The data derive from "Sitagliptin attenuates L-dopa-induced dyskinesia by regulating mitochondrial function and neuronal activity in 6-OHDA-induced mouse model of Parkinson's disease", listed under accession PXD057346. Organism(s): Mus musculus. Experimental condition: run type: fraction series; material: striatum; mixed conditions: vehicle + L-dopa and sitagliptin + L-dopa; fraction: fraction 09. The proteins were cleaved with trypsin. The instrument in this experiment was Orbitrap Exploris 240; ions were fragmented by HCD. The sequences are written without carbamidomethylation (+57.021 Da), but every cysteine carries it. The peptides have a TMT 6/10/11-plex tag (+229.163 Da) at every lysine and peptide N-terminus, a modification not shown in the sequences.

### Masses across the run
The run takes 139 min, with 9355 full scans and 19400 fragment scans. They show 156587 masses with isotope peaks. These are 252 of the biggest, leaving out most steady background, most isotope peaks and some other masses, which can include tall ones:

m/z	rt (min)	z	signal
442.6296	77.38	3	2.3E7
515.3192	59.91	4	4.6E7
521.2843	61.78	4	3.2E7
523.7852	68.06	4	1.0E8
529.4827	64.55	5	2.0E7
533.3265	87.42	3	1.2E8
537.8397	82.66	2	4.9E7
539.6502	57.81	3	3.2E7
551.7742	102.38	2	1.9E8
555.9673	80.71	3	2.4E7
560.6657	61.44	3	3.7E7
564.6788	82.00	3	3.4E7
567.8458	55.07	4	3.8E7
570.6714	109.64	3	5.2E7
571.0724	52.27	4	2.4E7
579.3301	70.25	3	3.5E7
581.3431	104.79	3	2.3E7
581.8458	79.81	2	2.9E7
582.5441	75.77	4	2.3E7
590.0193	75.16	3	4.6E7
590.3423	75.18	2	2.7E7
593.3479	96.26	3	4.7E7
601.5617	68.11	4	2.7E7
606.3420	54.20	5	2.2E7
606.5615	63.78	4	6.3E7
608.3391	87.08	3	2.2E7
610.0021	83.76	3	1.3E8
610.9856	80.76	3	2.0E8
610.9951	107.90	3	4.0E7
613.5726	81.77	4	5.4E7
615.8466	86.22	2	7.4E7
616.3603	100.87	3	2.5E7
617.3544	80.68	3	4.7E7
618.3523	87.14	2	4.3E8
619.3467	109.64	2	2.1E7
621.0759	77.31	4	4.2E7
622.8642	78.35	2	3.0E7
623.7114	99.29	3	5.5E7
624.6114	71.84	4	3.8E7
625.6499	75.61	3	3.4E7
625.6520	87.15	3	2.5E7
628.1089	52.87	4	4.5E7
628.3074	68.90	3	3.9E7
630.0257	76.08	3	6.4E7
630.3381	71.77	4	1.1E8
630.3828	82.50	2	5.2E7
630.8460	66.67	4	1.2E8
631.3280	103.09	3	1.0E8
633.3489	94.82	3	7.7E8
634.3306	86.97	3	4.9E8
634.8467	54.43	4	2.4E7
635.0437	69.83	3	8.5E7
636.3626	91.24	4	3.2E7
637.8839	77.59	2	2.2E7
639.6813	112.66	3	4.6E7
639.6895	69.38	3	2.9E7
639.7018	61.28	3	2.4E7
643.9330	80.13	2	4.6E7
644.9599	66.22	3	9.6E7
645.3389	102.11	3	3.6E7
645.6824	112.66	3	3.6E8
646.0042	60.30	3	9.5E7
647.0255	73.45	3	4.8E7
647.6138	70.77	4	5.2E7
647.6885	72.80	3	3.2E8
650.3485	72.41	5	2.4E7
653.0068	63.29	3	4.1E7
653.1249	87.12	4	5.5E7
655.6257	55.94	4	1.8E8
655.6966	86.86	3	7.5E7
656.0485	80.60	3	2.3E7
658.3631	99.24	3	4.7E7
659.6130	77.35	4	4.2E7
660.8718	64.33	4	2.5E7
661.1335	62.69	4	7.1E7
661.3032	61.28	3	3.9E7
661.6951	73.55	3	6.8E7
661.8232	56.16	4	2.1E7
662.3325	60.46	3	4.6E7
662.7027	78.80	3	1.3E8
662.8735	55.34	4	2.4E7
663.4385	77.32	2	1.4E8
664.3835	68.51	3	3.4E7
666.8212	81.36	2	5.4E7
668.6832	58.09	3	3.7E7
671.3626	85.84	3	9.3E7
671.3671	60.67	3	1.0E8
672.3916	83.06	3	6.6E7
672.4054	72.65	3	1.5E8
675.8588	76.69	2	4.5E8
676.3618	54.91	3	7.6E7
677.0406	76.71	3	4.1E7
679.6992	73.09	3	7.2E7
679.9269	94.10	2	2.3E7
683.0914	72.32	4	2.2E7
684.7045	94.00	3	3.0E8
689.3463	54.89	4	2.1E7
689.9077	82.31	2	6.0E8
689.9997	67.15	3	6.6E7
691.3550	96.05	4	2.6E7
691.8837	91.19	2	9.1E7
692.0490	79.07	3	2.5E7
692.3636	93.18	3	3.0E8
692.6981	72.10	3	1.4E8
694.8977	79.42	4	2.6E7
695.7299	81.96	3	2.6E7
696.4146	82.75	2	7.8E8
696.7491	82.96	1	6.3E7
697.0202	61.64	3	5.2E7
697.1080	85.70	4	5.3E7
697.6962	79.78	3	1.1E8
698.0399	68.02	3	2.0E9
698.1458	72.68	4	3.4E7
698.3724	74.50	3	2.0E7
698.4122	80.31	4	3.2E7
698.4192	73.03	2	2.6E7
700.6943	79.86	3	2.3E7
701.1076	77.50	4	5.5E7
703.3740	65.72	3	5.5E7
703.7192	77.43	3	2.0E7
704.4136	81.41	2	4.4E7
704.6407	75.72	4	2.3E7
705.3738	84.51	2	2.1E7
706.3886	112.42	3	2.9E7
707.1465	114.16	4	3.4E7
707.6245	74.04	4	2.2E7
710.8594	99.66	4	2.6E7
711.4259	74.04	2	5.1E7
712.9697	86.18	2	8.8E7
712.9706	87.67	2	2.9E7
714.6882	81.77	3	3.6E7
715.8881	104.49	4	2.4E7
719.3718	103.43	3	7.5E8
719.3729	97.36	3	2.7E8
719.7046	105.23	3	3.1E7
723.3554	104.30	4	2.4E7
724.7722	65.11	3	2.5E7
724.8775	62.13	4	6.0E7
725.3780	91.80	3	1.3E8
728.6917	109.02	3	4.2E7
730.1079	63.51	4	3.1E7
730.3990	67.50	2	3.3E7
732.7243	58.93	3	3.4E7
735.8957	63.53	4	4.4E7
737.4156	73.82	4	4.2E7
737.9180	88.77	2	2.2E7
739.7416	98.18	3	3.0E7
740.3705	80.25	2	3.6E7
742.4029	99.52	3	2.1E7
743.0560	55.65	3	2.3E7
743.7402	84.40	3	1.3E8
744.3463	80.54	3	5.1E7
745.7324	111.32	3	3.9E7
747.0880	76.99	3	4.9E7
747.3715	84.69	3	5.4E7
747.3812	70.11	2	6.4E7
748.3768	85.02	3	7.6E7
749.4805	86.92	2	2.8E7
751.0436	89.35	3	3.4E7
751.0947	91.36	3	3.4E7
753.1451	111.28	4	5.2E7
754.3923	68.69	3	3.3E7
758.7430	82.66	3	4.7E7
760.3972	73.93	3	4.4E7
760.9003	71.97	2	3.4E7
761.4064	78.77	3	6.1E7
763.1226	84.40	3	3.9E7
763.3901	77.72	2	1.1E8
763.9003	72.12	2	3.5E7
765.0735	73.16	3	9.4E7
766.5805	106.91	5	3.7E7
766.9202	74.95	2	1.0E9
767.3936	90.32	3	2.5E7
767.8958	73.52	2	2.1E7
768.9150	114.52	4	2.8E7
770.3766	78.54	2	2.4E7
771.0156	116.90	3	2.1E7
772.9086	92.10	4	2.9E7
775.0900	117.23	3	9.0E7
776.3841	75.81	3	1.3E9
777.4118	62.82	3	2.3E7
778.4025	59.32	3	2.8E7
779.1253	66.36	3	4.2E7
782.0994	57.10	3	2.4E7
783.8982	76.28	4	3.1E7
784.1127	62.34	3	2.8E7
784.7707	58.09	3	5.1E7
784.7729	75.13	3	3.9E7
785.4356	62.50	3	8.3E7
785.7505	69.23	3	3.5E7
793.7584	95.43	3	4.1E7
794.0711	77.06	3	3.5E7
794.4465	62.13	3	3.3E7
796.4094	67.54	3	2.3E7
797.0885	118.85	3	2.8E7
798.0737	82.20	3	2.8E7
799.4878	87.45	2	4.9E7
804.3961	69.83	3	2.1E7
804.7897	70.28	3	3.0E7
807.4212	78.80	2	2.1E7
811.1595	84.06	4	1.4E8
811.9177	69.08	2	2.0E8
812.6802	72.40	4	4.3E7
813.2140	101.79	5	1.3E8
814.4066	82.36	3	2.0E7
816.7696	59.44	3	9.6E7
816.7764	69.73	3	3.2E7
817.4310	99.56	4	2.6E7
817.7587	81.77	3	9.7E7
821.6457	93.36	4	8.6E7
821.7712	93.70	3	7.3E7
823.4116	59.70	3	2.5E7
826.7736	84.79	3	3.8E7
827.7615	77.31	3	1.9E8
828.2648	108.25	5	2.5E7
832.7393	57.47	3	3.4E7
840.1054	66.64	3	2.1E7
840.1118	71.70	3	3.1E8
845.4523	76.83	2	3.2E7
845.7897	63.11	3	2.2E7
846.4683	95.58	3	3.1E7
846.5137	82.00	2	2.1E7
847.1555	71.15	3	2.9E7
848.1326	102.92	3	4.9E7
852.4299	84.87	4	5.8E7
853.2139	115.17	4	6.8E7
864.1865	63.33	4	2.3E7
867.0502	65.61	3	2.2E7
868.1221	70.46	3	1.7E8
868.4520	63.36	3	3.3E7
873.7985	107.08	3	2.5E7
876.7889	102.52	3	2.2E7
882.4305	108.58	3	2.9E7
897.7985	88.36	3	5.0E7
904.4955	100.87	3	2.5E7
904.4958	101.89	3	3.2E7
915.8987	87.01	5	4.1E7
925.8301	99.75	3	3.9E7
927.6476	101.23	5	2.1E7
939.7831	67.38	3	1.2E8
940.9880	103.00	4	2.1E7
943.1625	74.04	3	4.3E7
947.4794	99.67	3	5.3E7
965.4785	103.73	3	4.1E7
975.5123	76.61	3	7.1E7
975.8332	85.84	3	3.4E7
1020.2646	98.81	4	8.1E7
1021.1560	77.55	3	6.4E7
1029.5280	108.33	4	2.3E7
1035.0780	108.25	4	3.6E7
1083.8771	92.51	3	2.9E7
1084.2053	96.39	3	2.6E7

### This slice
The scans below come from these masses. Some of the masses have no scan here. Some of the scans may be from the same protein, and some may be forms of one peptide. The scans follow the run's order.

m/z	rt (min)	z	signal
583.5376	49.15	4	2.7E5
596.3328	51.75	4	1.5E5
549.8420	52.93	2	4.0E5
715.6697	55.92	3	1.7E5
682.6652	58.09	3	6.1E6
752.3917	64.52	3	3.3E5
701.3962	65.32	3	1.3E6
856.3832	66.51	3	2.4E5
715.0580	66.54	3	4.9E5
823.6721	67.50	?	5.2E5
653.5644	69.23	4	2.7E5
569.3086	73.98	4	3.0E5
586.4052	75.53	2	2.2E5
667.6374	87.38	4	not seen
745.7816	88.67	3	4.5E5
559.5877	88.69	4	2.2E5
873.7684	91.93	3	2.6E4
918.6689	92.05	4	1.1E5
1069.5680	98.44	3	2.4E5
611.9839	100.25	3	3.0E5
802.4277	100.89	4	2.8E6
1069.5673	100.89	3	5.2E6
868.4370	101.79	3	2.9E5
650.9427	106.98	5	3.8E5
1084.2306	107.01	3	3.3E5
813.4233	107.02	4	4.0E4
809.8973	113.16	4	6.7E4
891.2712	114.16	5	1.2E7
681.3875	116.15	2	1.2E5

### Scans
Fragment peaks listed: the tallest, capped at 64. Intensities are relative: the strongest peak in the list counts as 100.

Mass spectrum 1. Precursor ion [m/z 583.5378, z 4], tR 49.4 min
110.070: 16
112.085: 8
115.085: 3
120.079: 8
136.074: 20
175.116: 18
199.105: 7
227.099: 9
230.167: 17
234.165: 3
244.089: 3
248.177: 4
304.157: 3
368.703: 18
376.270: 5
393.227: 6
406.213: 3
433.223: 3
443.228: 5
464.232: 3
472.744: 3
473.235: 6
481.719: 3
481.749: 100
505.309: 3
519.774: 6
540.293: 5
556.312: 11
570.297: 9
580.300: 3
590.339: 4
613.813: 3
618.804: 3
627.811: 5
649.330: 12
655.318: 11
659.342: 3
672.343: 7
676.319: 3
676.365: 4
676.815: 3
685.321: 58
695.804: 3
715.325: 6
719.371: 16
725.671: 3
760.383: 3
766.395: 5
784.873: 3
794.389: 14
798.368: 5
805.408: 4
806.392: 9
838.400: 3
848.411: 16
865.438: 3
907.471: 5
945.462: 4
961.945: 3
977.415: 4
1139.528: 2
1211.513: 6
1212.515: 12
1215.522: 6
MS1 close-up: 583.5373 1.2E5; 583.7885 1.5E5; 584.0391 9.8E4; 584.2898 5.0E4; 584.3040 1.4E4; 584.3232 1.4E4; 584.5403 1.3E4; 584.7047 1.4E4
Fragment ions:
- 175.116: y1
- 304.157: y2
- 368.703: y5^2
- 865.438: y6
- 433.223: y6^2
- 481.749: y7^2
- 393.227: b1
- 540.293: b2
- 655.318: b3
- 406.213: b4^2
- 519.774: b6^2
- 627.811: b8^2
- 685.321: b9^2
- 798.368: b11^2
- 443.228: y3-NH3
- 556.312: y4-NH3
- 719.371: y5-NH3
- 848.411: y6-NH3
- 945.462: y7-NH3
- 472.744: y7-H2O^2
- 473.235: y7-NH3^2
- 695.804: y11-NH3^2
- 794.389: b4-NH3
- 907.471: b5-NH3
- 618.804: b8-H2O^2
- 676.319: b9-H2O^2
- 676.815: b9-NH3^2
- 199.105: int(PE-CO)
- 227.099: int(PE)
- 244.089: int(NE)
- 659.342: int(PEYLR)
- 112.085: imm R-NH3
- 120.079: imm F
- 136.074: imm Y
- 230.167: whole tag
Matches:
1. YFDRINESDPEYLRER (confidence 0.99)
Source protein: Gamma-adducin (Add3, Q9QYB5)

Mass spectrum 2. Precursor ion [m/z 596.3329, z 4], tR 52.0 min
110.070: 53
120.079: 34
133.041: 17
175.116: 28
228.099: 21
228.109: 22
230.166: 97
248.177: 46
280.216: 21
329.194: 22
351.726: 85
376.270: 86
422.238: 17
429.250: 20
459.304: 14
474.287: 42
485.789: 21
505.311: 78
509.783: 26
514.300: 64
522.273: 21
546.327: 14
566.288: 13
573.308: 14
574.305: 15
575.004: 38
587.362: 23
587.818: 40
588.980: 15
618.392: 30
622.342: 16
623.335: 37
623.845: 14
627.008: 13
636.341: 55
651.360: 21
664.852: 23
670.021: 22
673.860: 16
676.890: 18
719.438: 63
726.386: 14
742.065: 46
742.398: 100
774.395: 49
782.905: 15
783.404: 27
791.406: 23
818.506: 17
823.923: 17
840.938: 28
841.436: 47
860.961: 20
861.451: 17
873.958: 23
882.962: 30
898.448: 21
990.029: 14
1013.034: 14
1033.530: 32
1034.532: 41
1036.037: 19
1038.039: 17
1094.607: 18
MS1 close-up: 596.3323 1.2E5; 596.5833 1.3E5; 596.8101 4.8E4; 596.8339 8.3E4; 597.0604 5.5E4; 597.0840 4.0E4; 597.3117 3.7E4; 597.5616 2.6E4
Fragment ions:
- 376.270: y1
- 505.311: y2
- 618.392: y3
- 719.438: y4
- 818.506: y5
- 1094.607: y7
- 791.406: y11^2
- 840.938: y12^2
- 898.448: y13^2
- 351.726: b2^2
- 509.783: b5^2
- 782.905: b9^2
- 522.273: b9^3
- 882.962: b11^2
- 588.980: b11^3
- 636.341: b7-NH3^2
- 774.395: b9-NH3^2
- 823.923: b10-NH3^2
- 873.958: b11-H2O^2
- 120.079: imm F
- 133.041: imm C(cam)
- 230.166: whole tag
- 783.404: b9^2 iso1
- 841.436: y12^2 iso1
Matches:
1. KDVGCNRFEVTLEK (confidence 0.99)
Source protein: MKIAA0770 protein (mKIAA0770, Q6ZQ51)

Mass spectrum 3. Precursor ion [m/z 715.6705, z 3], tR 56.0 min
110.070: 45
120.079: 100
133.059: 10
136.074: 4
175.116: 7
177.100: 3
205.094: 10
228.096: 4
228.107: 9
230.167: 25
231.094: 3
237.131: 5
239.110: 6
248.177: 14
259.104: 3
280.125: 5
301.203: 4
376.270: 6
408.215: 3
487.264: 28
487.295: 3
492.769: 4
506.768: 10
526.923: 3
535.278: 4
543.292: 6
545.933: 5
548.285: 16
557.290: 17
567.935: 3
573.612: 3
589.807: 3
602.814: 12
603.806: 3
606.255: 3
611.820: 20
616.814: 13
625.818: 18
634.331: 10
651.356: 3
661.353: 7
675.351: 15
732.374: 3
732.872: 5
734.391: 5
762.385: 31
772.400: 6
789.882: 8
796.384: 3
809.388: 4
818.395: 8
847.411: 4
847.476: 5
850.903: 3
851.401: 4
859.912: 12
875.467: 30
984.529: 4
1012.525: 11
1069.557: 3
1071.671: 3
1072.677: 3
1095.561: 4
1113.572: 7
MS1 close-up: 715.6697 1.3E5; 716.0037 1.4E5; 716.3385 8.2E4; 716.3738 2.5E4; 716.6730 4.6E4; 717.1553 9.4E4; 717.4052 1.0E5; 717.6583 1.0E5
Fragment ions:
- 133.059: y2
- 280.125: y3
- 301.203: b1
- 487.264: b3
- 634.331: b4
- 762.385: b5
- 875.467: b6
- 1012.525: b7
- 506.768: b7^2
- 1113.572: b8
- 557.290: b8^2
- 625.818: b9^2
- 675.351: b10^2
- 732.374: b11^2
- 789.882: b12^2
- 818.395: b13^2
- 1095.561: b8-H2O
- 548.285: b8-H2O^2
- 616.814: b9-H2O^2
- 809.388: b13-H2O^2
- 859.912: b14-H2O^2
- 734.391: a5
- 847.476: a6
- 984.529: a7
- 177.100: int(FG-CO)
- 205.094: int(FG)
- 231.094: int(TE)
- 237.131: int(HV)
- 239.110: int(HT)
- 110.070: imm H
- 120.079: imm F
- 230.167: whole tag
- 732.872: b11^2 iso1
Matches:
1. AADFQLHTHVNDGTEFGG (confidence 0.99)
Source protein: Non-selective voltage-gated ion channel VDAC3 (Vdac3, Q60931)

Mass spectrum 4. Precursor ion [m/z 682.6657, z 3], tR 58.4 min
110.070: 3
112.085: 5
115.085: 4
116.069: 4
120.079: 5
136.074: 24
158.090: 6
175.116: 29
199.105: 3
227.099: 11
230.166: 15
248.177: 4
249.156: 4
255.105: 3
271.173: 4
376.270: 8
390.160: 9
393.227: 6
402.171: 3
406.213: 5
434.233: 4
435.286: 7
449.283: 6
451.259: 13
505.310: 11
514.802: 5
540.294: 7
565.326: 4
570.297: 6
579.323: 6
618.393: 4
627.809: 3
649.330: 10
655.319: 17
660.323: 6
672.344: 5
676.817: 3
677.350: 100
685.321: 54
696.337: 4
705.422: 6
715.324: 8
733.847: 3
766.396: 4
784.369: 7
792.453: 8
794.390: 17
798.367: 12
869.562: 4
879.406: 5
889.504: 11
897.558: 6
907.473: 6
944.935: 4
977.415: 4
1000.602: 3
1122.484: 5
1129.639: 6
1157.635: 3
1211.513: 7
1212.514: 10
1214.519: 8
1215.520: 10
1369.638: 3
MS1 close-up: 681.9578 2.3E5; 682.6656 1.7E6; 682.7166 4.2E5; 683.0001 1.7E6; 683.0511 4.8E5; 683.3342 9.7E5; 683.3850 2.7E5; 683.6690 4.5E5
Compared with scan 1, the neutral mass is about 285.15 Da lighter. The peaks in common include that scan's b1, b2, b3, b4^2, b8^2, b9^2, b11^2 and y1.
Fragment ions:
- 175.116: y1
- 451.259: y3
- 677.350: y5
- 879.406: y7
- 1122.484: y9
- 696.337: y11^2
- 393.227: b1
- 540.294: b2
- 655.319: b3
- 406.213: b4^2
- 627.809: b8^2
- 1369.638: b9
- 685.321: b9^2
- 733.847: b10^2
- 798.367: b11^2
- 158.090: y1-NH3
- 271.173: y2-NH3
- 434.233: y3-NH3
- 660.323: y5-NH3
- 794.390: b4-NH3
- 907.473: b5-NH3
- 199.105: int(PE-CO)
- 227.099: int(PE)
- 390.160: int(PEY)
- 112.085: imm R-NH3
- 120.079: imm F
- 136.074: imm Y
- 230.166: whole tag
Matches:
1. YFDRINESDPEYLR (confidence 0.99)
Source protein: Gamma-adducin (Add3, Q9QYB5)

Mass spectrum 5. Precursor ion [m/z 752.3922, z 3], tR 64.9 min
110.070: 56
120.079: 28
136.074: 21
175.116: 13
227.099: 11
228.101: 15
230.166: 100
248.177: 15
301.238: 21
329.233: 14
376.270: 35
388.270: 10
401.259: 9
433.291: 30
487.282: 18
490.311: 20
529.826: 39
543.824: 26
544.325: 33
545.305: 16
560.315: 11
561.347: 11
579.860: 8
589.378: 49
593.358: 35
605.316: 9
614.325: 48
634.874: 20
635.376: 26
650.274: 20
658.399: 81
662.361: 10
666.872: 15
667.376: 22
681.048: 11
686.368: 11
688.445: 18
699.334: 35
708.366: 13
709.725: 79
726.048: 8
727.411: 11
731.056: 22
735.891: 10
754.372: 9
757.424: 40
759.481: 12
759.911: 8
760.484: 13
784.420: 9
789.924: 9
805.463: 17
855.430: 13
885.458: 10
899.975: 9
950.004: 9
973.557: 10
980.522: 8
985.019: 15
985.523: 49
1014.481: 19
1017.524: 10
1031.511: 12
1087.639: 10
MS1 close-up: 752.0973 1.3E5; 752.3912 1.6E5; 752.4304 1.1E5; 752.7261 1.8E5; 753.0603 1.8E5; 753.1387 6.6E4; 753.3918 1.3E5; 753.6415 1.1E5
Fragment ions:
- 376.270: y1
- 490.311: y2
- 561.347: y3
- 658.399: y4
- 805.463: y5
- 329.233: b1
- 544.325: y3-NH3
- 614.325: b4-CH4SO
- 301.238: a1
- 388.270: a2
- 731.056: parent-CH4SO^3
- 120.079: imm F
- 230.166: whole tag
Matches:
1. VSM[+15.9949]DNRLM[+15.9949]ELFPANK (confidence 0.90)
Source protein: eIF5-mimic protein 2 (Bzw1, Q9CQC6)

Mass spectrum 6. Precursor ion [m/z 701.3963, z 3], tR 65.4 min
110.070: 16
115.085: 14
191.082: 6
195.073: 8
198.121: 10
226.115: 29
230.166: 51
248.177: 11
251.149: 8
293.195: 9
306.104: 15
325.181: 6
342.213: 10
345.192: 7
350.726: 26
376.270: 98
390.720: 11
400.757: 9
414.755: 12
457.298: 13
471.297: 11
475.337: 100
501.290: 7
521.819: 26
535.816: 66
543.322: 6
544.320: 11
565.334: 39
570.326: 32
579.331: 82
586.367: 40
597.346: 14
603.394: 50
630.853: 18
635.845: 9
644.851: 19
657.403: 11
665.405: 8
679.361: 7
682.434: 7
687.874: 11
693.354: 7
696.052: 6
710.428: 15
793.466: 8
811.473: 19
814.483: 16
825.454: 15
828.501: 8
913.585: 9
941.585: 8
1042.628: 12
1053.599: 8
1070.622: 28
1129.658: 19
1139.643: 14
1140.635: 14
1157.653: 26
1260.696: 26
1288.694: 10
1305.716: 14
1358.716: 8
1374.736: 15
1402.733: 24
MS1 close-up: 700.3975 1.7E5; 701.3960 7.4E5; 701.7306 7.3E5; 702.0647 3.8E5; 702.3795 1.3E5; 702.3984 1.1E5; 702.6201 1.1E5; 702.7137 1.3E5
Fragment ions:
- 376.270: y1
- 475.337: y2
- 603.394: y3
- 350.726: y4^2
- 814.483: y5
- 345.192: b1
- 501.290: b2
- 251.149: b2^2
- 828.501: b5
- 414.755: b5^2
- 941.585: b6
- 471.297: b6^2
- 1070.622: b7
- 535.816: b7^2
- 1157.653: b8
- 579.331: b8^2
- 1288.694: b9
- 644.851: b9^2
- 1402.733: b10
- 586.367: y3-NH3
- 682.434: y4-H2O
- 342.213: y4-NH3^2
- 679.361: y10-H2O^2
- 597.346: b3-NH3
- 710.428: b4-NH3
- 811.473: b5-NH3
- 1053.599: b7-NH3
- 1139.643: b8-H2O
- 1140.635: b8-NH3
- 570.326: b8-H2O^2
- 635.845: b9-H2O^2
- 693.354: b10-NH3^2
- 913.585: a6
- 1042.628: a7
- 1129.658: a8
- 1260.696: a9
- 1374.736: a10
- 198.121: int(PQ-CO)
- 226.115: int(PQ)
- 325.181: int(PQV)
- 230.166: whole tag
Matches:
1. DRILTLESMNPQVK (confidence 0.99)
Source protein: Alanine aminotransferase 2 (Gpt2, Q8BGT5)

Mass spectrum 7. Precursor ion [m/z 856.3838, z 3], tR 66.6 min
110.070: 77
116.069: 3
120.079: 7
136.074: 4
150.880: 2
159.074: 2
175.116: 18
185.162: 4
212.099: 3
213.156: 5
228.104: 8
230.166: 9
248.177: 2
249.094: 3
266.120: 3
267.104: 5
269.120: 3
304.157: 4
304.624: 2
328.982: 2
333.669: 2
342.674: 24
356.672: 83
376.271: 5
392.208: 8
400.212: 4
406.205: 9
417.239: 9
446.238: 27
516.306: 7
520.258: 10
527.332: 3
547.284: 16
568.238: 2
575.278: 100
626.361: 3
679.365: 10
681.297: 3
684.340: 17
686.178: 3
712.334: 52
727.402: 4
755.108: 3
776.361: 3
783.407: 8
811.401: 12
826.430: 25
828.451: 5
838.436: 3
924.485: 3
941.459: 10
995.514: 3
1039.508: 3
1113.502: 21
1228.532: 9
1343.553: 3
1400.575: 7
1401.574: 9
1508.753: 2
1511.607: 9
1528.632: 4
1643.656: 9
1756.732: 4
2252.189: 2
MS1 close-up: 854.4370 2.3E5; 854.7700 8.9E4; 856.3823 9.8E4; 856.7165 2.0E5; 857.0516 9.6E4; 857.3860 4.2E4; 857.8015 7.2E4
Fragment ions:
- 175.116: y1
- 304.157: y2
- 417.239: y3
- 516.306: y4
- 679.365: y5
- 826.430: y6
- 941.459: y7
- 1113.502: y9
- 1228.532: y10
- 1343.553: y11
- 1400.575: y12
- 1528.632: y13
- 1643.656: y14
- 1756.732: y15
- 446.238: b2
- 575.278: b3
- 712.334: b4
- 356.672: b4^2
- 811.401: b5
- 406.205: b5^2
- 924.485: b6
- 1039.508: b7
- 520.258: b7^2
- 400.212: y3-NH3
- 1511.607: y13-NH3
- 547.284: a3
- 684.340: a4
- 783.407: a5
- 185.162: int(VI-CO)
- 213.156: int(VI)
- 249.094: int(EH-H2O)
- 267.104: int(EH)
- 110.070: imm H
- 120.079: imm F
- 136.074: imm Y
- 230.166: whole tag
- 1401.574: y12 iso1
Matches:
1. TDEHVIDQGDDGDN[+0.9840]FYVIER (confidence 0.99)
Source protein: cAMP-dependent protein kinase type II-alpha regulatory subunit (Prkar2a, P12367)

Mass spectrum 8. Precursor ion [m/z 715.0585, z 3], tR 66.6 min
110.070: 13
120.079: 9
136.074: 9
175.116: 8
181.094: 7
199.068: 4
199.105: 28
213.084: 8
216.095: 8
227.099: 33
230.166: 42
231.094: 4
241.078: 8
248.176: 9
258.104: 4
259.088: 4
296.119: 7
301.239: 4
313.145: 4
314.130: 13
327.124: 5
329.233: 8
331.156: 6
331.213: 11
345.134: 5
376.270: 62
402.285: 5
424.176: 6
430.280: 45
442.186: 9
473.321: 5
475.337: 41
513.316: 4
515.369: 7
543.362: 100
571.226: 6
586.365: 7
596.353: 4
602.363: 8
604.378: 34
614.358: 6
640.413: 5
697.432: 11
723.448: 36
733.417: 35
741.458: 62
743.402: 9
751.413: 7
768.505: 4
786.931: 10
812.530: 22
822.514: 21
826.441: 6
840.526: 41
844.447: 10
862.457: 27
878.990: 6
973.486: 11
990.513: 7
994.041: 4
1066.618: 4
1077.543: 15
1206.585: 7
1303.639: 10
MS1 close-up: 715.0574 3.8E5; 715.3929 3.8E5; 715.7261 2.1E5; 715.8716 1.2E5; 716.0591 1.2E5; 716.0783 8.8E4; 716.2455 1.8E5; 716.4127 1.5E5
Fragment ions:
- 376.270: y1
- 475.337: y2
- 604.378: y3
- 733.417: y4
- 862.457: y5
- 990.513: y6
- 1077.543: y7
- 1206.585: y8
- 1303.639: y9
- 331.213: b1
- 430.280: b2
- 543.362: b3
- 640.413: b4
- 741.458: b5
- 840.526: b6
- 1066.618: b8
- 586.365: y3-H2O
- 844.447: y5-H2O
- 973.486: y6-NH3
- 723.448: b5-H2O
- 822.514: b6-H2O
- 402.285: a2
- 515.369: a3
- 812.530: a6
- 181.094: int(PT-H2O)
- 199.105: int(PT)
- 216.095: int(SQ)
- 227.099: int(PE)
- 231.094: int(EE-CO)
- 241.078: int(EE-H2O)
- 258.104: int(QE)
- 259.088: int(EE)
- 296.119: int(PES-H2O)
- 314.130: int(PES)
- 327.124: int(ESQ-H2O)
- 345.134: int(ESQ)
- 442.186: int(PESQ)
- 571.226: int(PESQE)
- 230.166: whole tag
Matches:
1. TVLPTVPESQEEEVK (confidence 0.99)
Source protein: Zinc finger CCCH domain-containing protein 11A (Zc3h11a, Q6NZF1)

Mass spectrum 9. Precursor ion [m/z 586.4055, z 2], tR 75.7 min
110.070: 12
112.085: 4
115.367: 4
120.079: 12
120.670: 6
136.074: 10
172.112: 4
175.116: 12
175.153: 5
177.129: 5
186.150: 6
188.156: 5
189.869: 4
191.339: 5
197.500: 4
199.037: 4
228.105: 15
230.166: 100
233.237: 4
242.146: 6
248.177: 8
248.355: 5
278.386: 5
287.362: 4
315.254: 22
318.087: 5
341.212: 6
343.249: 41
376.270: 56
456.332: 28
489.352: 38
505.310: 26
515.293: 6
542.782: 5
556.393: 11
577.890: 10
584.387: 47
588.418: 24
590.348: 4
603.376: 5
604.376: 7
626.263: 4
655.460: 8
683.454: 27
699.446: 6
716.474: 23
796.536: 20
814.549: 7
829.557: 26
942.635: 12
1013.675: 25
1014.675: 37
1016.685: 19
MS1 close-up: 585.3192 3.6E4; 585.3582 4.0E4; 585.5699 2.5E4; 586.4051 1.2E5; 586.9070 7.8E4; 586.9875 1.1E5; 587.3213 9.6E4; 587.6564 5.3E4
Fragment ions:
- 376.270: y1
- 489.352: y2
- 588.418: y3
- 716.474: y5
- 829.557: y6
- 343.249: b1
- 456.332: b2
- 584.387: b4
- 683.454: b5
- 796.536: b6
- 699.446: y5-NH3
- 315.254: a1
- 556.393: a4
- 655.460: a5
- 577.890: parent-NH3^2
- 242.146: int(IGA)
- 341.212: int(IGAV)
- 230.166: whole tag
Matches:
1. IIGAVLK (confidence 0.30)
2. LLGAVLK (confidence 0.30)
3. other (confidence 0.40)
Mass alone cannot separate the I and L versions.
Source protein: Olfactory receptor (Or6n2, E9Q5F1), if the peptide is right

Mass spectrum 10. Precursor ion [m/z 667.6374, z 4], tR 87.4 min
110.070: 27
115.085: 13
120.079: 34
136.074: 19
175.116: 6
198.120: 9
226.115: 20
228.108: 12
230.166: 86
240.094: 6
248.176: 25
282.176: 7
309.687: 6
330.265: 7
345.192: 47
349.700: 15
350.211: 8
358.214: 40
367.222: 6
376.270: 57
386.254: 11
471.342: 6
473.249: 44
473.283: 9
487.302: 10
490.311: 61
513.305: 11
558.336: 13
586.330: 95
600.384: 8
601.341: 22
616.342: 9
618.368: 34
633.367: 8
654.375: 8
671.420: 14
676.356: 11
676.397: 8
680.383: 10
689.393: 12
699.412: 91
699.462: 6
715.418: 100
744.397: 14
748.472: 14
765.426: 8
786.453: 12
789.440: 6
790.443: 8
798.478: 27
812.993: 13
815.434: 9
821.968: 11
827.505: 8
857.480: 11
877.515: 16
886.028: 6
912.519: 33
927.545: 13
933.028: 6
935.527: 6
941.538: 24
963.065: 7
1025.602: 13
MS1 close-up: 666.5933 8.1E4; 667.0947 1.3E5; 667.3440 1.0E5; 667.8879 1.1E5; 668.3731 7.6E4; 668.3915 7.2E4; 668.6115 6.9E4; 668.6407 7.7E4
Fragment ions:
- 376.270: y1
- 490.311: y2
- 618.368: y3
- 309.687: y3^2
- 715.418: y4
- 358.214: y4^2
- 786.453: y5
- 765.426: y9^2
- 821.968: y10^2
- 935.527: y12^2
- 345.192: b1
- 473.249: b2
- 586.330: b3
- 699.412: b4
- 798.478: b5
- 912.519: b6
- 1025.602: b7
- 748.472: b9^2
- 812.993: b10^2
- 877.515: b11^2
- 941.538: b12^2
- 473.283: y2-NH3
- 601.341: y3-NH3
- 349.700: y4-NH3^2
- 933.028: b12-NH3^2
- 558.336: a3
- 671.420: a4
- 198.120: int(PQ-CO)
- 226.115: int(PQ)
- 471.342: int(LK)
- 487.302: int(KE)
- 600.384: int(LKE)
- 616.342: int(KEE)
- 744.397: int(KEEQ)
- 230.166: whole tag
Matches:
1. DQLIVNLLKEEQAPQNK (confidence 0.99)
Source protein: L-lactate dehydrogenase A chain (Ldha, P06151)

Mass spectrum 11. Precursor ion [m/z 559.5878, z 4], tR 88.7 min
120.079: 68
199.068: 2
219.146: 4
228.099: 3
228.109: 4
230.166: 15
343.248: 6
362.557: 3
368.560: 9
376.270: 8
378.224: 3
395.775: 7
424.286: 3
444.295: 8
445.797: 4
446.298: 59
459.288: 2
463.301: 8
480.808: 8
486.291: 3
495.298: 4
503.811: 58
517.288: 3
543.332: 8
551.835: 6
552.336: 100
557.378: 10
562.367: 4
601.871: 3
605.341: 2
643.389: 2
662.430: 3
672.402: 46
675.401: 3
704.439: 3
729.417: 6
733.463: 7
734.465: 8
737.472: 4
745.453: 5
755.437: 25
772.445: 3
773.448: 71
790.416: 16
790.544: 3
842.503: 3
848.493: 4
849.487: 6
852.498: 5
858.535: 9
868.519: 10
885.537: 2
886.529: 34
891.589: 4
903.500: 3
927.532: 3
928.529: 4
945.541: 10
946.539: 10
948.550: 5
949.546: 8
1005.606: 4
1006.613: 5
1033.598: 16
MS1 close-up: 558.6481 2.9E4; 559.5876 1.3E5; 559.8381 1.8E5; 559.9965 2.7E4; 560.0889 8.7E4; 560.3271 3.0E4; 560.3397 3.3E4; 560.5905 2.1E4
Fragment ions:
- 376.270: y1
- 790.544: y3
- 395.775: y3^2
- 891.589: y4
- 446.298: y4^2
- 1006.613: y5
- 503.811: y5^2
- 552.336: y6^2
- 368.560: y6^3
- 601.871: y7^2
- 675.401: y8^2
- 343.248: b1
- 444.295: b2
- 557.378: b3
- 672.402: b4
- 773.448: b5
- 886.529: b6
- 1033.598: b7
- 495.298: y5-NH3^2
- 543.332: y6-H2O^2
- 755.437: b5-H2O
- 868.519: b6-H2O
- 745.453: a5
- 858.535: a6
- 1005.606: a7
- 120.079: imm F
- 230.166: whole tag
Matches:
1. LTLDTIFVPN[+0.9840]TGKK (confidence 0.99)
Source protein: Non-selective voltage-gated ion channel VDAC3 (Vdac3, Q60931)

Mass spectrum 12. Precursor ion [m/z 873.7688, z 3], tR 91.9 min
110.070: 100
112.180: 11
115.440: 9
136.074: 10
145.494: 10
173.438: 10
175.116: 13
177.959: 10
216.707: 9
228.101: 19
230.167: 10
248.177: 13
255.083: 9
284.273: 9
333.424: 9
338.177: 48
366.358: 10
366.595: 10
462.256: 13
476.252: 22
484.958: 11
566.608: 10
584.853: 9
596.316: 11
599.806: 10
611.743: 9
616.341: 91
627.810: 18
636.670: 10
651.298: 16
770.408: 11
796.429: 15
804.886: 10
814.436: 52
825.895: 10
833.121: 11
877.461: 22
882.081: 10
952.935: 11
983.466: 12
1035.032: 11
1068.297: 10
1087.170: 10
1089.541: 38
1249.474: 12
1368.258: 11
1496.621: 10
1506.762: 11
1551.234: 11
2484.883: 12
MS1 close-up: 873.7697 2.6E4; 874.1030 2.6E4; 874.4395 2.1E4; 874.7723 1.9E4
Fragment ions:
- 175.116: y1
- 338.177: y2
- 651.298: y5
- 877.461: y7
- 1089.541: y9
- 616.341: b4
- 814.436: b6
- 476.252: b7^2
- 627.810: b10^2
- 825.895: y14-H2O^2
- 796.429: b6-H2O
- 110.070: imm H
- 136.074: imm Y
- 230.167: whole tag
Matches:
1. LGTDPTHVM[+15.9949]GLYPDLLPTDYR (confidence 0.90)
Source protein: MKIAA0770 protein (mKIAA0770, Q6ZQ51)

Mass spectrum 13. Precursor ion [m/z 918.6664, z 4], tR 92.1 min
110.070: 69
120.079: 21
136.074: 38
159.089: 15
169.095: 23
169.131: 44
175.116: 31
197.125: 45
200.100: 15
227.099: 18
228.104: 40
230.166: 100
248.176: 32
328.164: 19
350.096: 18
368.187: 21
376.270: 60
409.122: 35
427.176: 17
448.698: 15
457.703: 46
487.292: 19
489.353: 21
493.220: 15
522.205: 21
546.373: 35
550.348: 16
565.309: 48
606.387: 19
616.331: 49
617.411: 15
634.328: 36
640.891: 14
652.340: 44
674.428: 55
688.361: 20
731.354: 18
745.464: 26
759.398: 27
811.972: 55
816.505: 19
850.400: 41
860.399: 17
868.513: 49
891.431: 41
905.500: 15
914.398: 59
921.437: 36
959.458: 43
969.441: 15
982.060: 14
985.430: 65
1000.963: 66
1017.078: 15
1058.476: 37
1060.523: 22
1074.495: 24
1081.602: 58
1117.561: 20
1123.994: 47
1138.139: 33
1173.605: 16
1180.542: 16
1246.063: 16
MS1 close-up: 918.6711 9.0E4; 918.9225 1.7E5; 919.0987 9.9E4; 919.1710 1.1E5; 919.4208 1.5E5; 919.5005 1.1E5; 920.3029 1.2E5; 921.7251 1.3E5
Fragment ions:
- 175.116: y1
- 487.292: y4
- 616.331: y5
- 731.354: y6
- 860.399: y7
- 959.458: y8
- 1074.495: y9
- 1000.963: y15^2
- 1058.476: y16^2
- 1123.994: y17^2
- 1180.542: y18^2
- 1246.063: y19^2
- 565.309: b3
- 652.340: b4
- 914.398: b6
- 985.430: b7
- 634.328: b4-H2O
- 850.400: b6-CH4SO
- 921.437: b7-CH4SO
- 1117.561: b9-CH4SO
- 328.164: int(PVM)
- 350.096: int(SM[+15.9949]D)
- 110.070: imm H
- 120.079: imm F
- 230.166: whole tag
Matches:
1. SFTSM[+15.9949]DAPVMIMN[+0.9840]GKDEMHDVEDELAQR (confidence 0.98)
Source protein: Gamma-adducin (Add3, Q9QYB5)

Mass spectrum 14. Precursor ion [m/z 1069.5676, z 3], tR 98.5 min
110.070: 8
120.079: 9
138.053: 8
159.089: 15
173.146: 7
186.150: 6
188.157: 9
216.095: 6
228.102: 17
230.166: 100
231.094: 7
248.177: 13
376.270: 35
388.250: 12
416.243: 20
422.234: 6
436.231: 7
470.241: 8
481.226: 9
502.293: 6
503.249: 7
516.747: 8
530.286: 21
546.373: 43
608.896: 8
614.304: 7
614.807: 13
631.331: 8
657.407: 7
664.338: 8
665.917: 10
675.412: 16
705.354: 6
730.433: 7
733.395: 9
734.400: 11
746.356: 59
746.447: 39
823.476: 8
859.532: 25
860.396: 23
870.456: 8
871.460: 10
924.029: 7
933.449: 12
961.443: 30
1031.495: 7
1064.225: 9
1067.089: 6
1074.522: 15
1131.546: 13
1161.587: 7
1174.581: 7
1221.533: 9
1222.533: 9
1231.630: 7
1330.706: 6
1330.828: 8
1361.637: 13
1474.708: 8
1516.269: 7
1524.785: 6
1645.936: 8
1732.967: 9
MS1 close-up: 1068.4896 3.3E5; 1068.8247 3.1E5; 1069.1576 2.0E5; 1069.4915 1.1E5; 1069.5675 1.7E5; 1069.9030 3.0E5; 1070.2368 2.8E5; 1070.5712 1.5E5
Fragment ions:
- 376.270: y1
- 546.373: y3
- 675.412: y4
- 746.447: y5
- 859.532: y6
- 608.896: y7^2
- 1330.828: y8
- 665.917: y8^2
- 730.433: y9^2
- 1645.936: y10
- 823.476: y10^2
- 1732.967: y11
- 1067.089: y15^2
- 416.243: b1
- 530.286: b2
- 631.331: b3
- 746.356: b4
- 860.396: b5
- 961.443: b6
- 1074.522: b7
- 1131.546: b8
- 1361.637: b10
- 1474.708: b11
- 1174.581: b16^2
- 657.407: y4-H2O
- 614.304: b3-NH3
- 388.250: a1
- 502.293: a2
- 933.449: a6
- 216.095: int(NT)
- 231.094: int(TE)
- 159.089: imm W
- 230.166: whole tag
Matches:
1. WNTDNTLGTEISWENKLAEGLK (confidence 0.99)
Source protein: Non-selective voltage-gated ion channel VDAC3 (Vdac3, Q60931)

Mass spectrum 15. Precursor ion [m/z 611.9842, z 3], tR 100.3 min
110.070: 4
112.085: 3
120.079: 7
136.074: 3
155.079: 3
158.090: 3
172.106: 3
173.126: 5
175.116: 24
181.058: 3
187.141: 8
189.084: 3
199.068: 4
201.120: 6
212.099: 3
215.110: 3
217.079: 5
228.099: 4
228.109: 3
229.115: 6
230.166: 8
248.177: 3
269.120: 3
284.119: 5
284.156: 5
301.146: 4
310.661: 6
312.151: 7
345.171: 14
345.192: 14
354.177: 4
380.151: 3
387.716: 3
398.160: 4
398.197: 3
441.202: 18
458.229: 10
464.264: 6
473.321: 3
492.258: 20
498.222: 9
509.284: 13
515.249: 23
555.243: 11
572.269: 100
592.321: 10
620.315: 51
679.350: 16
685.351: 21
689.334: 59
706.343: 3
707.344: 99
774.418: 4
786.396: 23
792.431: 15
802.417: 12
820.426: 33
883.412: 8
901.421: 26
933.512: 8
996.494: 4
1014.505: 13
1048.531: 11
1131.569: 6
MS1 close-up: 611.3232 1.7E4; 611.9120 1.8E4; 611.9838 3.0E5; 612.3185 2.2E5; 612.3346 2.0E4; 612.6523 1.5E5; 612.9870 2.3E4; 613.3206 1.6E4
Fragment ions:
- 175.116: y1
- 458.229: y4
- 515.249: y5
- 572.269: y6
- 685.351: y7
- 786.396: y8
- 901.421: y9
- 1014.505: y10
- 345.192: b1
- 492.258: b2
- 620.315: b3
- 707.344: b4
- 820.426: b5
- 933.512: b6
- 1048.531: b7
- 158.090: y1-NH3
- 441.202: y4-NH3
- 498.222: y5-NH3
- 555.243: y6-NH3
- 883.412: y9-H2O
- 996.494: y10-H2O
- 689.334: b4-H2O
- 802.417: b5-H2O
- 1131.569: b8-H2O
- 464.264: a2
- 592.321: a3
- 679.350: a4
- 792.431: a5
- 155.079: int(GP)
- 173.126: int(SI-CO)
- 189.084: int(DT-CO)
- 199.068: int(DT-H2O)
- 201.120: int(SI)
- 212.099: int(GGP)
- 217.079: int(DT)
- 229.115: int(LD)
- 269.120: int(GGPG)
- 284.119: int(PGE)
- 112.085: imm R-NH3
- 120.079: imm F
- 230.166: whole tag
Matches:
1. DFQSILDTLGGPGER (confidence 0.99)
Source protein: UPF0415 protein C7orf25 homolog (Q91WD4)

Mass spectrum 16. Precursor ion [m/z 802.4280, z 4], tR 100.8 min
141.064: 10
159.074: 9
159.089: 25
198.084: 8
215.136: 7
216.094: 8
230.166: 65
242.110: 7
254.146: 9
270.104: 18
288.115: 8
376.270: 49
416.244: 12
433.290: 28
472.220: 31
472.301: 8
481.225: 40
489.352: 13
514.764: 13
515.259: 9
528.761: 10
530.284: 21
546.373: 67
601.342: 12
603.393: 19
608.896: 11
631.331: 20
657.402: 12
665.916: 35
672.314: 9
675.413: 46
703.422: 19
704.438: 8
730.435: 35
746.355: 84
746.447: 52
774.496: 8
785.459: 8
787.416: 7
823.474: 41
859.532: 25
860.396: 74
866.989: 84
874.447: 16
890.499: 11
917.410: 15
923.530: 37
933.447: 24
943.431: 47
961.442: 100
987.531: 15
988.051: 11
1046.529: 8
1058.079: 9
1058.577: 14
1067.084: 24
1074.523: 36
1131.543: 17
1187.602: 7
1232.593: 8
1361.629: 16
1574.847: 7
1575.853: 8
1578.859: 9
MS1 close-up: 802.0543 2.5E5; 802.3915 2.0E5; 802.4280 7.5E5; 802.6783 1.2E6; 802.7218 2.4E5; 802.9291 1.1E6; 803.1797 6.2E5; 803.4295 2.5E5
Same neutral mass as scan 14, in a different charge state, but 2 min later. Recurring here: scan 14's y4, y5, y6, y7^2, y8^2, y9^2, y10^2 and y15^2.
Fragment ions:
- 376.270: y1
- 489.352: y2
- 546.373: y3
- 675.413: y4
- 746.447: y5
- 859.532: y6
- 608.896: y7^2
- 665.916: y8^2
- 730.435: y9^2
- 823.474: y10^2
- 866.989: y11^2
- 923.530: y12^2
- 988.051: y13^2
- 1067.084: y15^2
- 416.244: b1
- 530.284: b2
- 631.331: b3
- 746.355: b4
- 860.396: b5
- 961.442: b6
- 1074.523: b7
- 1131.543: b8
- 1232.593: b9
- 1361.629: b10
- 657.402: y4-H2O
- 1058.079: y15-H2O^2
- 1058.577: y15-NH3^2
- 943.431: b6-H2O
- 933.447: a6
- 1046.529: a7
- 141.064: int(GT-H2O)
- 159.074: int(GT)
- 198.084: int(NT-H2O)
- 215.136: int(TL)
- 216.094: int(NT)
- 270.104: int(GTE-H2O)
- 288.115: int(GTE)
- 472.301: int(NK)
- 601.342: int(ENK)
- 787.416: int(WENK)
- 159.089: imm W
- 230.166: whole tag
Matches:
1. WNTDNTLGTEISWENKLAEGLK (confidence 0.99)
Source protein: Non-selective voltage-gated ion channel VDAC3 (Vdac3, Q60931)

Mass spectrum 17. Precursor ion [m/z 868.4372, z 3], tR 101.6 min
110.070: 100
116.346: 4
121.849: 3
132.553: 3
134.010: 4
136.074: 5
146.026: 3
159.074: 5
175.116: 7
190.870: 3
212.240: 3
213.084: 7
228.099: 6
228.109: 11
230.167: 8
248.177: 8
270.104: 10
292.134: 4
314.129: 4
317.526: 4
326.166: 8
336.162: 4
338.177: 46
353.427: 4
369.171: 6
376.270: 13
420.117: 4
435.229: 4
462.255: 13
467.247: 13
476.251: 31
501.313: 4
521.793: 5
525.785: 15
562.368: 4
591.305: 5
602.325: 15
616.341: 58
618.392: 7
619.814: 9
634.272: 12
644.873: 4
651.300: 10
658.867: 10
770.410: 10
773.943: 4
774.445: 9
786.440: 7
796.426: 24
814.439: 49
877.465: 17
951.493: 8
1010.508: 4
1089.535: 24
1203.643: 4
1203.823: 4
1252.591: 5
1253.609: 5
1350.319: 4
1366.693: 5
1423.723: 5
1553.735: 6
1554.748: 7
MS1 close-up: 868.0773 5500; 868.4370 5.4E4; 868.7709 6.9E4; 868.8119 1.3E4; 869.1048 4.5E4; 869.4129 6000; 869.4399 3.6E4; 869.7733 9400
Relative to scan 12, the neutral mass is about 15.99 Da lighter. Shared peaks include scan 12's b4, b6, b7^2, y1, y2, y5, y7 and y9. Shifted by that mass, divided by the ion's charge: scan 12's b10^2 to 619.814.
Fragment ions:
- 175.116: y1
- 338.177: y2
- 651.300: y5
- 877.465: y7
- 1089.535: y9
- 1252.591: y10
- 1553.735: y13
- 501.313: b3
- 616.341: b4
- 814.439: b6
- 951.493: b7
- 476.251: b7^2
- 525.785: b8^2
- 591.305: b9^2
- 619.814: b10^2
- 634.272: y5-NH3
- 796.426: b6-H2O
- 467.247: b7-H2O^2
- 786.440: a6
- 159.074: int(GT)
- 213.084: int(DP)
- 314.129: int(TDP)
- 326.166: int(PDL)
- 336.162: int(PTH)
- 435.229: int(PTHV)
- 110.070: imm H
- 136.074: imm Y
- 230.167: whole tag
- 1554.748: y13 iso1
Matches:
1. LGTDPTHVMGLYPDLLPTDYR (confidence 0.99)
Source protein: MKIAA0770 protein (mKIAA0770, Q6ZQ51)

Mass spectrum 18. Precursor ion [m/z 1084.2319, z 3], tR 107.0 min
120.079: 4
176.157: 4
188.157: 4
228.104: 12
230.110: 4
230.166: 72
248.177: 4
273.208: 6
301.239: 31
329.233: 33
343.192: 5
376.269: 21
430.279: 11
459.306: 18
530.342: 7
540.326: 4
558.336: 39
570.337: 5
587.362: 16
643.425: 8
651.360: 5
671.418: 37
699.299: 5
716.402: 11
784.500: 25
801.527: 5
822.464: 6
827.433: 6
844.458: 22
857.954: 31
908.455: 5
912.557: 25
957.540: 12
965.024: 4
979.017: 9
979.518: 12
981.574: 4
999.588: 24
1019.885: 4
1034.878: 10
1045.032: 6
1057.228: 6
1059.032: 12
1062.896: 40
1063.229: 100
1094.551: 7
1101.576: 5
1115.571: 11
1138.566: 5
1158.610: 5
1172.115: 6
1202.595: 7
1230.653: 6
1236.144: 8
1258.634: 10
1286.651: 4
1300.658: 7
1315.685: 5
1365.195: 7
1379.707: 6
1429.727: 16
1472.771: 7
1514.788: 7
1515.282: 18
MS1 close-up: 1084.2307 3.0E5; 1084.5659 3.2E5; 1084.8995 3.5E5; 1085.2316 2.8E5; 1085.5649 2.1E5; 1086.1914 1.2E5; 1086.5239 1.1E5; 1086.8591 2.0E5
Fragment ions:
- 376.269: y1
- 651.360: y3
- 908.455: y5
- 329.233: b1
- 430.279: b2
- 558.336: b3
- 671.418: b4
- 784.500: b5
- 912.557: b6
- 999.588: b7
- 857.954: b13^2
- 979.017: b15^2
- 1059.032: b16^2
- 1115.571: b17^2
- 1172.115: b18^2
- 1236.144: b19^2
- 1300.658: b20^2
- 459.306: y2-CH4SO
- 587.362: y3-CH4SO
- 716.402: y4-CH4SO
- 844.458: y5-CH4SO
- 957.540: y6-CH4SO
- 1230.653: y8-CH4SO
- 1472.771: y10-CH4SO
- 540.326: b3-H2O
- 981.574: b7-H2O
- 301.239: a1
- 530.342: a3
- 643.425: a4
- 1062.896: parent-CH4SO^3
- 230.110: int(TQ)
- 343.192: int(TQI)
- 120.079: imm F
- 230.166: whole tag
- 979.518: b15^2 iso1
- 1063.229: parent-CH4SO^3 iso1
Matches:
1. VTQILQSPAFREDLECLIQEQM[+15.9949]K (confidence 0.99)
Source protein: Gamma-adducin (Add3, Q9QYB5)

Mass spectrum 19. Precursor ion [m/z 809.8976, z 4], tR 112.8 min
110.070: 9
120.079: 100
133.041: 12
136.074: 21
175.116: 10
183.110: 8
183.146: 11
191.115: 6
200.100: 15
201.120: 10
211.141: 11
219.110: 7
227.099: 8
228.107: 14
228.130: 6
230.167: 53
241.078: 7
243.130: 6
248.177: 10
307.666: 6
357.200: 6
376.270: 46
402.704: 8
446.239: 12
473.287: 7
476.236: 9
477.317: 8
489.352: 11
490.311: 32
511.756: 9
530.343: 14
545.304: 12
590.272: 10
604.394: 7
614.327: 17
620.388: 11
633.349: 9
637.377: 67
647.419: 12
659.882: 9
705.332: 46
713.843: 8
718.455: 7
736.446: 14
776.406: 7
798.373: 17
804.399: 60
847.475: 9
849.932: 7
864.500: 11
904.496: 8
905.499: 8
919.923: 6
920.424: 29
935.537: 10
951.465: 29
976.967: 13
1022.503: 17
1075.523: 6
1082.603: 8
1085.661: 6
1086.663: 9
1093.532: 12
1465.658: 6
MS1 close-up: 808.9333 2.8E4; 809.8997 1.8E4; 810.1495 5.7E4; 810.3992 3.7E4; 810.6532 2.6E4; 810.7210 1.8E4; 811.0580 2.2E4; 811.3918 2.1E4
Fragment ions:
- 376.270: y1
- 490.311: y2
- 637.377: y3
- 736.446: y4
- 864.500: y5
- 935.537: y6
- 1082.603: y7
- 446.239: b2
- 545.304: b3
- 705.332: b4
- 804.399: b5
- 951.465: b6
- 1022.503: b7
- 1093.532: b8
- 1465.658: b11
- 473.287: y2-NH3
- 847.475: y5-NH3
- 1075.523: b8-H2O
- 776.406: a5
- 191.115: int(FA-CO)
- 200.100: int(AQ)
- 219.110: int(FA)
- 228.130: int(QV)
- 243.130: int(LE)
- 120.079: imm F
- 133.041: imm C(cam)
- 230.167: whole tag
Matches:
1. TDVCVFAAQEDLETM[+15.9949]QAFAQVFNK (confidence 0.99)
Source protein: eIF5-mimic protein 2 (Bzw1, Q9CQC6)

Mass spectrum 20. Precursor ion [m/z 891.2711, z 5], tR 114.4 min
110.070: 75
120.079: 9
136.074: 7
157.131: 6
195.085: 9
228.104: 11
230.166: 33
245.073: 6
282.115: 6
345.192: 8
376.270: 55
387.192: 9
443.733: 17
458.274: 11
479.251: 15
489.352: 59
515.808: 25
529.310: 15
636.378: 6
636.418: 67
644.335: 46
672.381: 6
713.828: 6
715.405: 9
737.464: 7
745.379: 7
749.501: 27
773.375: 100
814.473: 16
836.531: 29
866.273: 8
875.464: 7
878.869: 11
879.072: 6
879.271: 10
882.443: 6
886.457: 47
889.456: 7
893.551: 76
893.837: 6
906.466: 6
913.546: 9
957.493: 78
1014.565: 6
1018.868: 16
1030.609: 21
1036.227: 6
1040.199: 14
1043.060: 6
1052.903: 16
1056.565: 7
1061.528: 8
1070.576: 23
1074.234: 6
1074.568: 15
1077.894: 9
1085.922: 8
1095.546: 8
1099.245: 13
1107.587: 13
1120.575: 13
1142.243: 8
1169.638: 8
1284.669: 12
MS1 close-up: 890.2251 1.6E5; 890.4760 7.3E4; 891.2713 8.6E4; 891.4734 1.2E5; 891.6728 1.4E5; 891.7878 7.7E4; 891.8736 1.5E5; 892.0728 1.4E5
Fragment ions:
- 376.270: y1
- 489.352: y2
- 636.418: y3
- 749.501: y4
- 836.531: y5
- 893.551: y6
- 1030.609: y7
- 515.808: y7^2
- 636.378: y9^2
- 345.192: b1
- 458.274: b2
- 529.310: b3
- 644.335: b4
- 773.375: b5
- 886.457: b6
- 957.493: b7
- 1070.576: b8
- 1169.638: b9
- 1284.669: b10
- 745.379: a5
- 195.085: int(HG)
- 245.073: int(DE)
- 282.115: int(HGS)
- 715.405: int(EDKL)
- 110.070: imm H
- 120.079: imm F
- 230.166: whole tag
Matches:
1. DLADELALVDVM[+15.9949]EDKLKGEM[+15.9949]MDLQHGSLFLK (confidence 0.35)
2. DLADELALVDVM[+15.9949]EDKLKGEMM[+15.9949]DLQHGSLFLK (confidence 0.30)
3. DLADELALVDVMEDKLKGEM[+15.9949]M[+15.9949]DLQHGSLFLK (confidence 0.30)
These differ only in where the modification sits.
Source protein: L-lactate dehydrogenase A chain (Ldha, P06151)

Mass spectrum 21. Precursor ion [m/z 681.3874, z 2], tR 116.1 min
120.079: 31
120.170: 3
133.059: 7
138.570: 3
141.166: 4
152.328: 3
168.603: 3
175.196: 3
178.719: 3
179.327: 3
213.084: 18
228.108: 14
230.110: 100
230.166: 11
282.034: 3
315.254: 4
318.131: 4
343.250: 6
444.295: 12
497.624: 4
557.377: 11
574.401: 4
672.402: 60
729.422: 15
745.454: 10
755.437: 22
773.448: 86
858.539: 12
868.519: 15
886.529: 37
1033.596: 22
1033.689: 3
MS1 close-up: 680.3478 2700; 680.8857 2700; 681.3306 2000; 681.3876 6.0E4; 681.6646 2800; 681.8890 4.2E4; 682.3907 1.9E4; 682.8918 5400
Against scan 11, this peptide measures about 873.56 Da lighter. The peaks in common include scan 11's b1, b2, b3, b4, b5, b6 and b7.
Fragment ions:
- 133.059: y1
- 230.110: y2
- 343.250: b1
- 444.295: b2
- 557.377: b3
- 672.402: b4
- 773.448: b5
- 886.529: b6
- 1033.596: b7
- 213.084: y2-NH3
- 755.437: b5-H2O
- 868.519: b6-H2O
- 315.254: a1
- 745.454: a5
- 858.539: a6
- 120.079: imm F
- 230.166: whole tag
Matches:
1. LTLDTIFVPN (confidence 0.99)
Source protein: Non-selective voltage-gated ion channel VDAC3 (Vdac3, Q60931)

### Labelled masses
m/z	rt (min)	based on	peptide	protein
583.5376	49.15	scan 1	YFDRINESDPEYLRER	Add3
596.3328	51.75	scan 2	KDVGCNRFEVTLEK	MKIAA0770 protein (Q6ZQ51)
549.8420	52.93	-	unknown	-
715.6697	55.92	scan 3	AADFQLHTHVNDGTEFGG	Vdac3
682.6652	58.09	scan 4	YFDRINESDPEYLR	Add3
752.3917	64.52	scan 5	VSM[+15.9949]DNRLM[+15.9949]ELFPANK	Bzw1
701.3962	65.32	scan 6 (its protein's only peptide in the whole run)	DRILTLESMNPQVK	Gpt2 (rests on one peptide)
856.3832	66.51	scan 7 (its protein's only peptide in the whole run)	TDEHVIDQGDDGDN[+0.9840]FYVIER	Prkar2a (rests on one peptide)
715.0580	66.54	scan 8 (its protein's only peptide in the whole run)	TVLPTVPESQEEEVK	Zc3h11a (rests on one peptide)
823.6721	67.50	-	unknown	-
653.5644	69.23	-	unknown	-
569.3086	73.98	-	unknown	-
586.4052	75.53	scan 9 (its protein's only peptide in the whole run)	IIGAVLK (only a guess)	Or6n2, if the peptide is right (rests on one peptide)
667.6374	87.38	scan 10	DQLIVNLLKEEQAPQNK	Ldha
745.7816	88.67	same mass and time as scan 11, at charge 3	LTLDTIFVPN[+0.9840]TGKK	Vdac3
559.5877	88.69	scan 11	LTLDTIFVPN[+0.9840]TGKK	Vdac3
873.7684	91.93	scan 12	LGTDPTHVM[+15.9949]GLYPDLLPTDYR	MKIAA0770 protein (Q6ZQ51)
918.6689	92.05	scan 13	SFTSM[+15.9949]DAPVMIMN[+0.9840]GKDEMHDVEDELAQR	Add3
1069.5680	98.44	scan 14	WNTDNTLGTEISWENKLAEGLK	Vdac3
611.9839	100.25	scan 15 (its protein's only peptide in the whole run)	DFQSILDTLGGPGER	UPF0415 protein C7orf25 homolog (Q91WD4) (rests on one peptide)
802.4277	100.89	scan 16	WNTDNTLGTEISWENKLAEGLK	Vdac3
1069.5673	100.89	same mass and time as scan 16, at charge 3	WNTDNTLGTEISWENKLAEGLK	Vdac3
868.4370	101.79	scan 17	LGTDPTHVMGLYPDLLPTDYR	MKIAA0770 protein (Q6ZQ51)
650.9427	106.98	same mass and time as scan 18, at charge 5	VTQILQSPAFREDLECLIQEQM[+15.9949]K	Add3
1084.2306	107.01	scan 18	VTQILQSPAFREDLECLIQEQM[+15.9949]K	Add3
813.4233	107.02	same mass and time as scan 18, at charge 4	VTQILQSPAFREDLECLIQEQM[+15.9949]K	Add3
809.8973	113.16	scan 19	TDVCVFAAQEDLETM[+15.9949]QAFAQVFNK	Bzw1
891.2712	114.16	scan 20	DLADELALVDVM[+15.9949]EDKLKGEM[+15.9949]MDLQHGSLFLK (site uncertain)	Ldha
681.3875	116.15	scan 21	LTLDTIFVPN	Vdac3

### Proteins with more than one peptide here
- Scans 1, 4, 13 and 18: 4 peptides of Gamma-adducin (Add3, Q9QYB5). These scans cover residues 24-39, 58-80 and 618-645 of its 706 residues.
- Scans 2, 12 and 17: 2 peptides of MKIAA0770 protein (mKIAA0770, Q6ZQ51). These scans cover residues 75-88 and 392-412 of its 889 residues.
- Scans 3, 11, 14, 16 and 21: 4 peptides of Non-selective voltage-gated ion channel VDAC3 (Vdac3, Q60931). These scans cover residues 75-110 and 175-192 of its 283 residues.
- Scans 5 and 19: 2 peptides of eIF5-mimic protein 2 (Bzw1, Q9CQC6). These scans cover residues 93-116 and 209-223 of its 419 residues.
- Scans 10 and 20: 2 peptides of L-lactate dehydrogenase A chain (Ldha, P06151). These scans cover residues 6-22 and 43-73 of its 332 residues.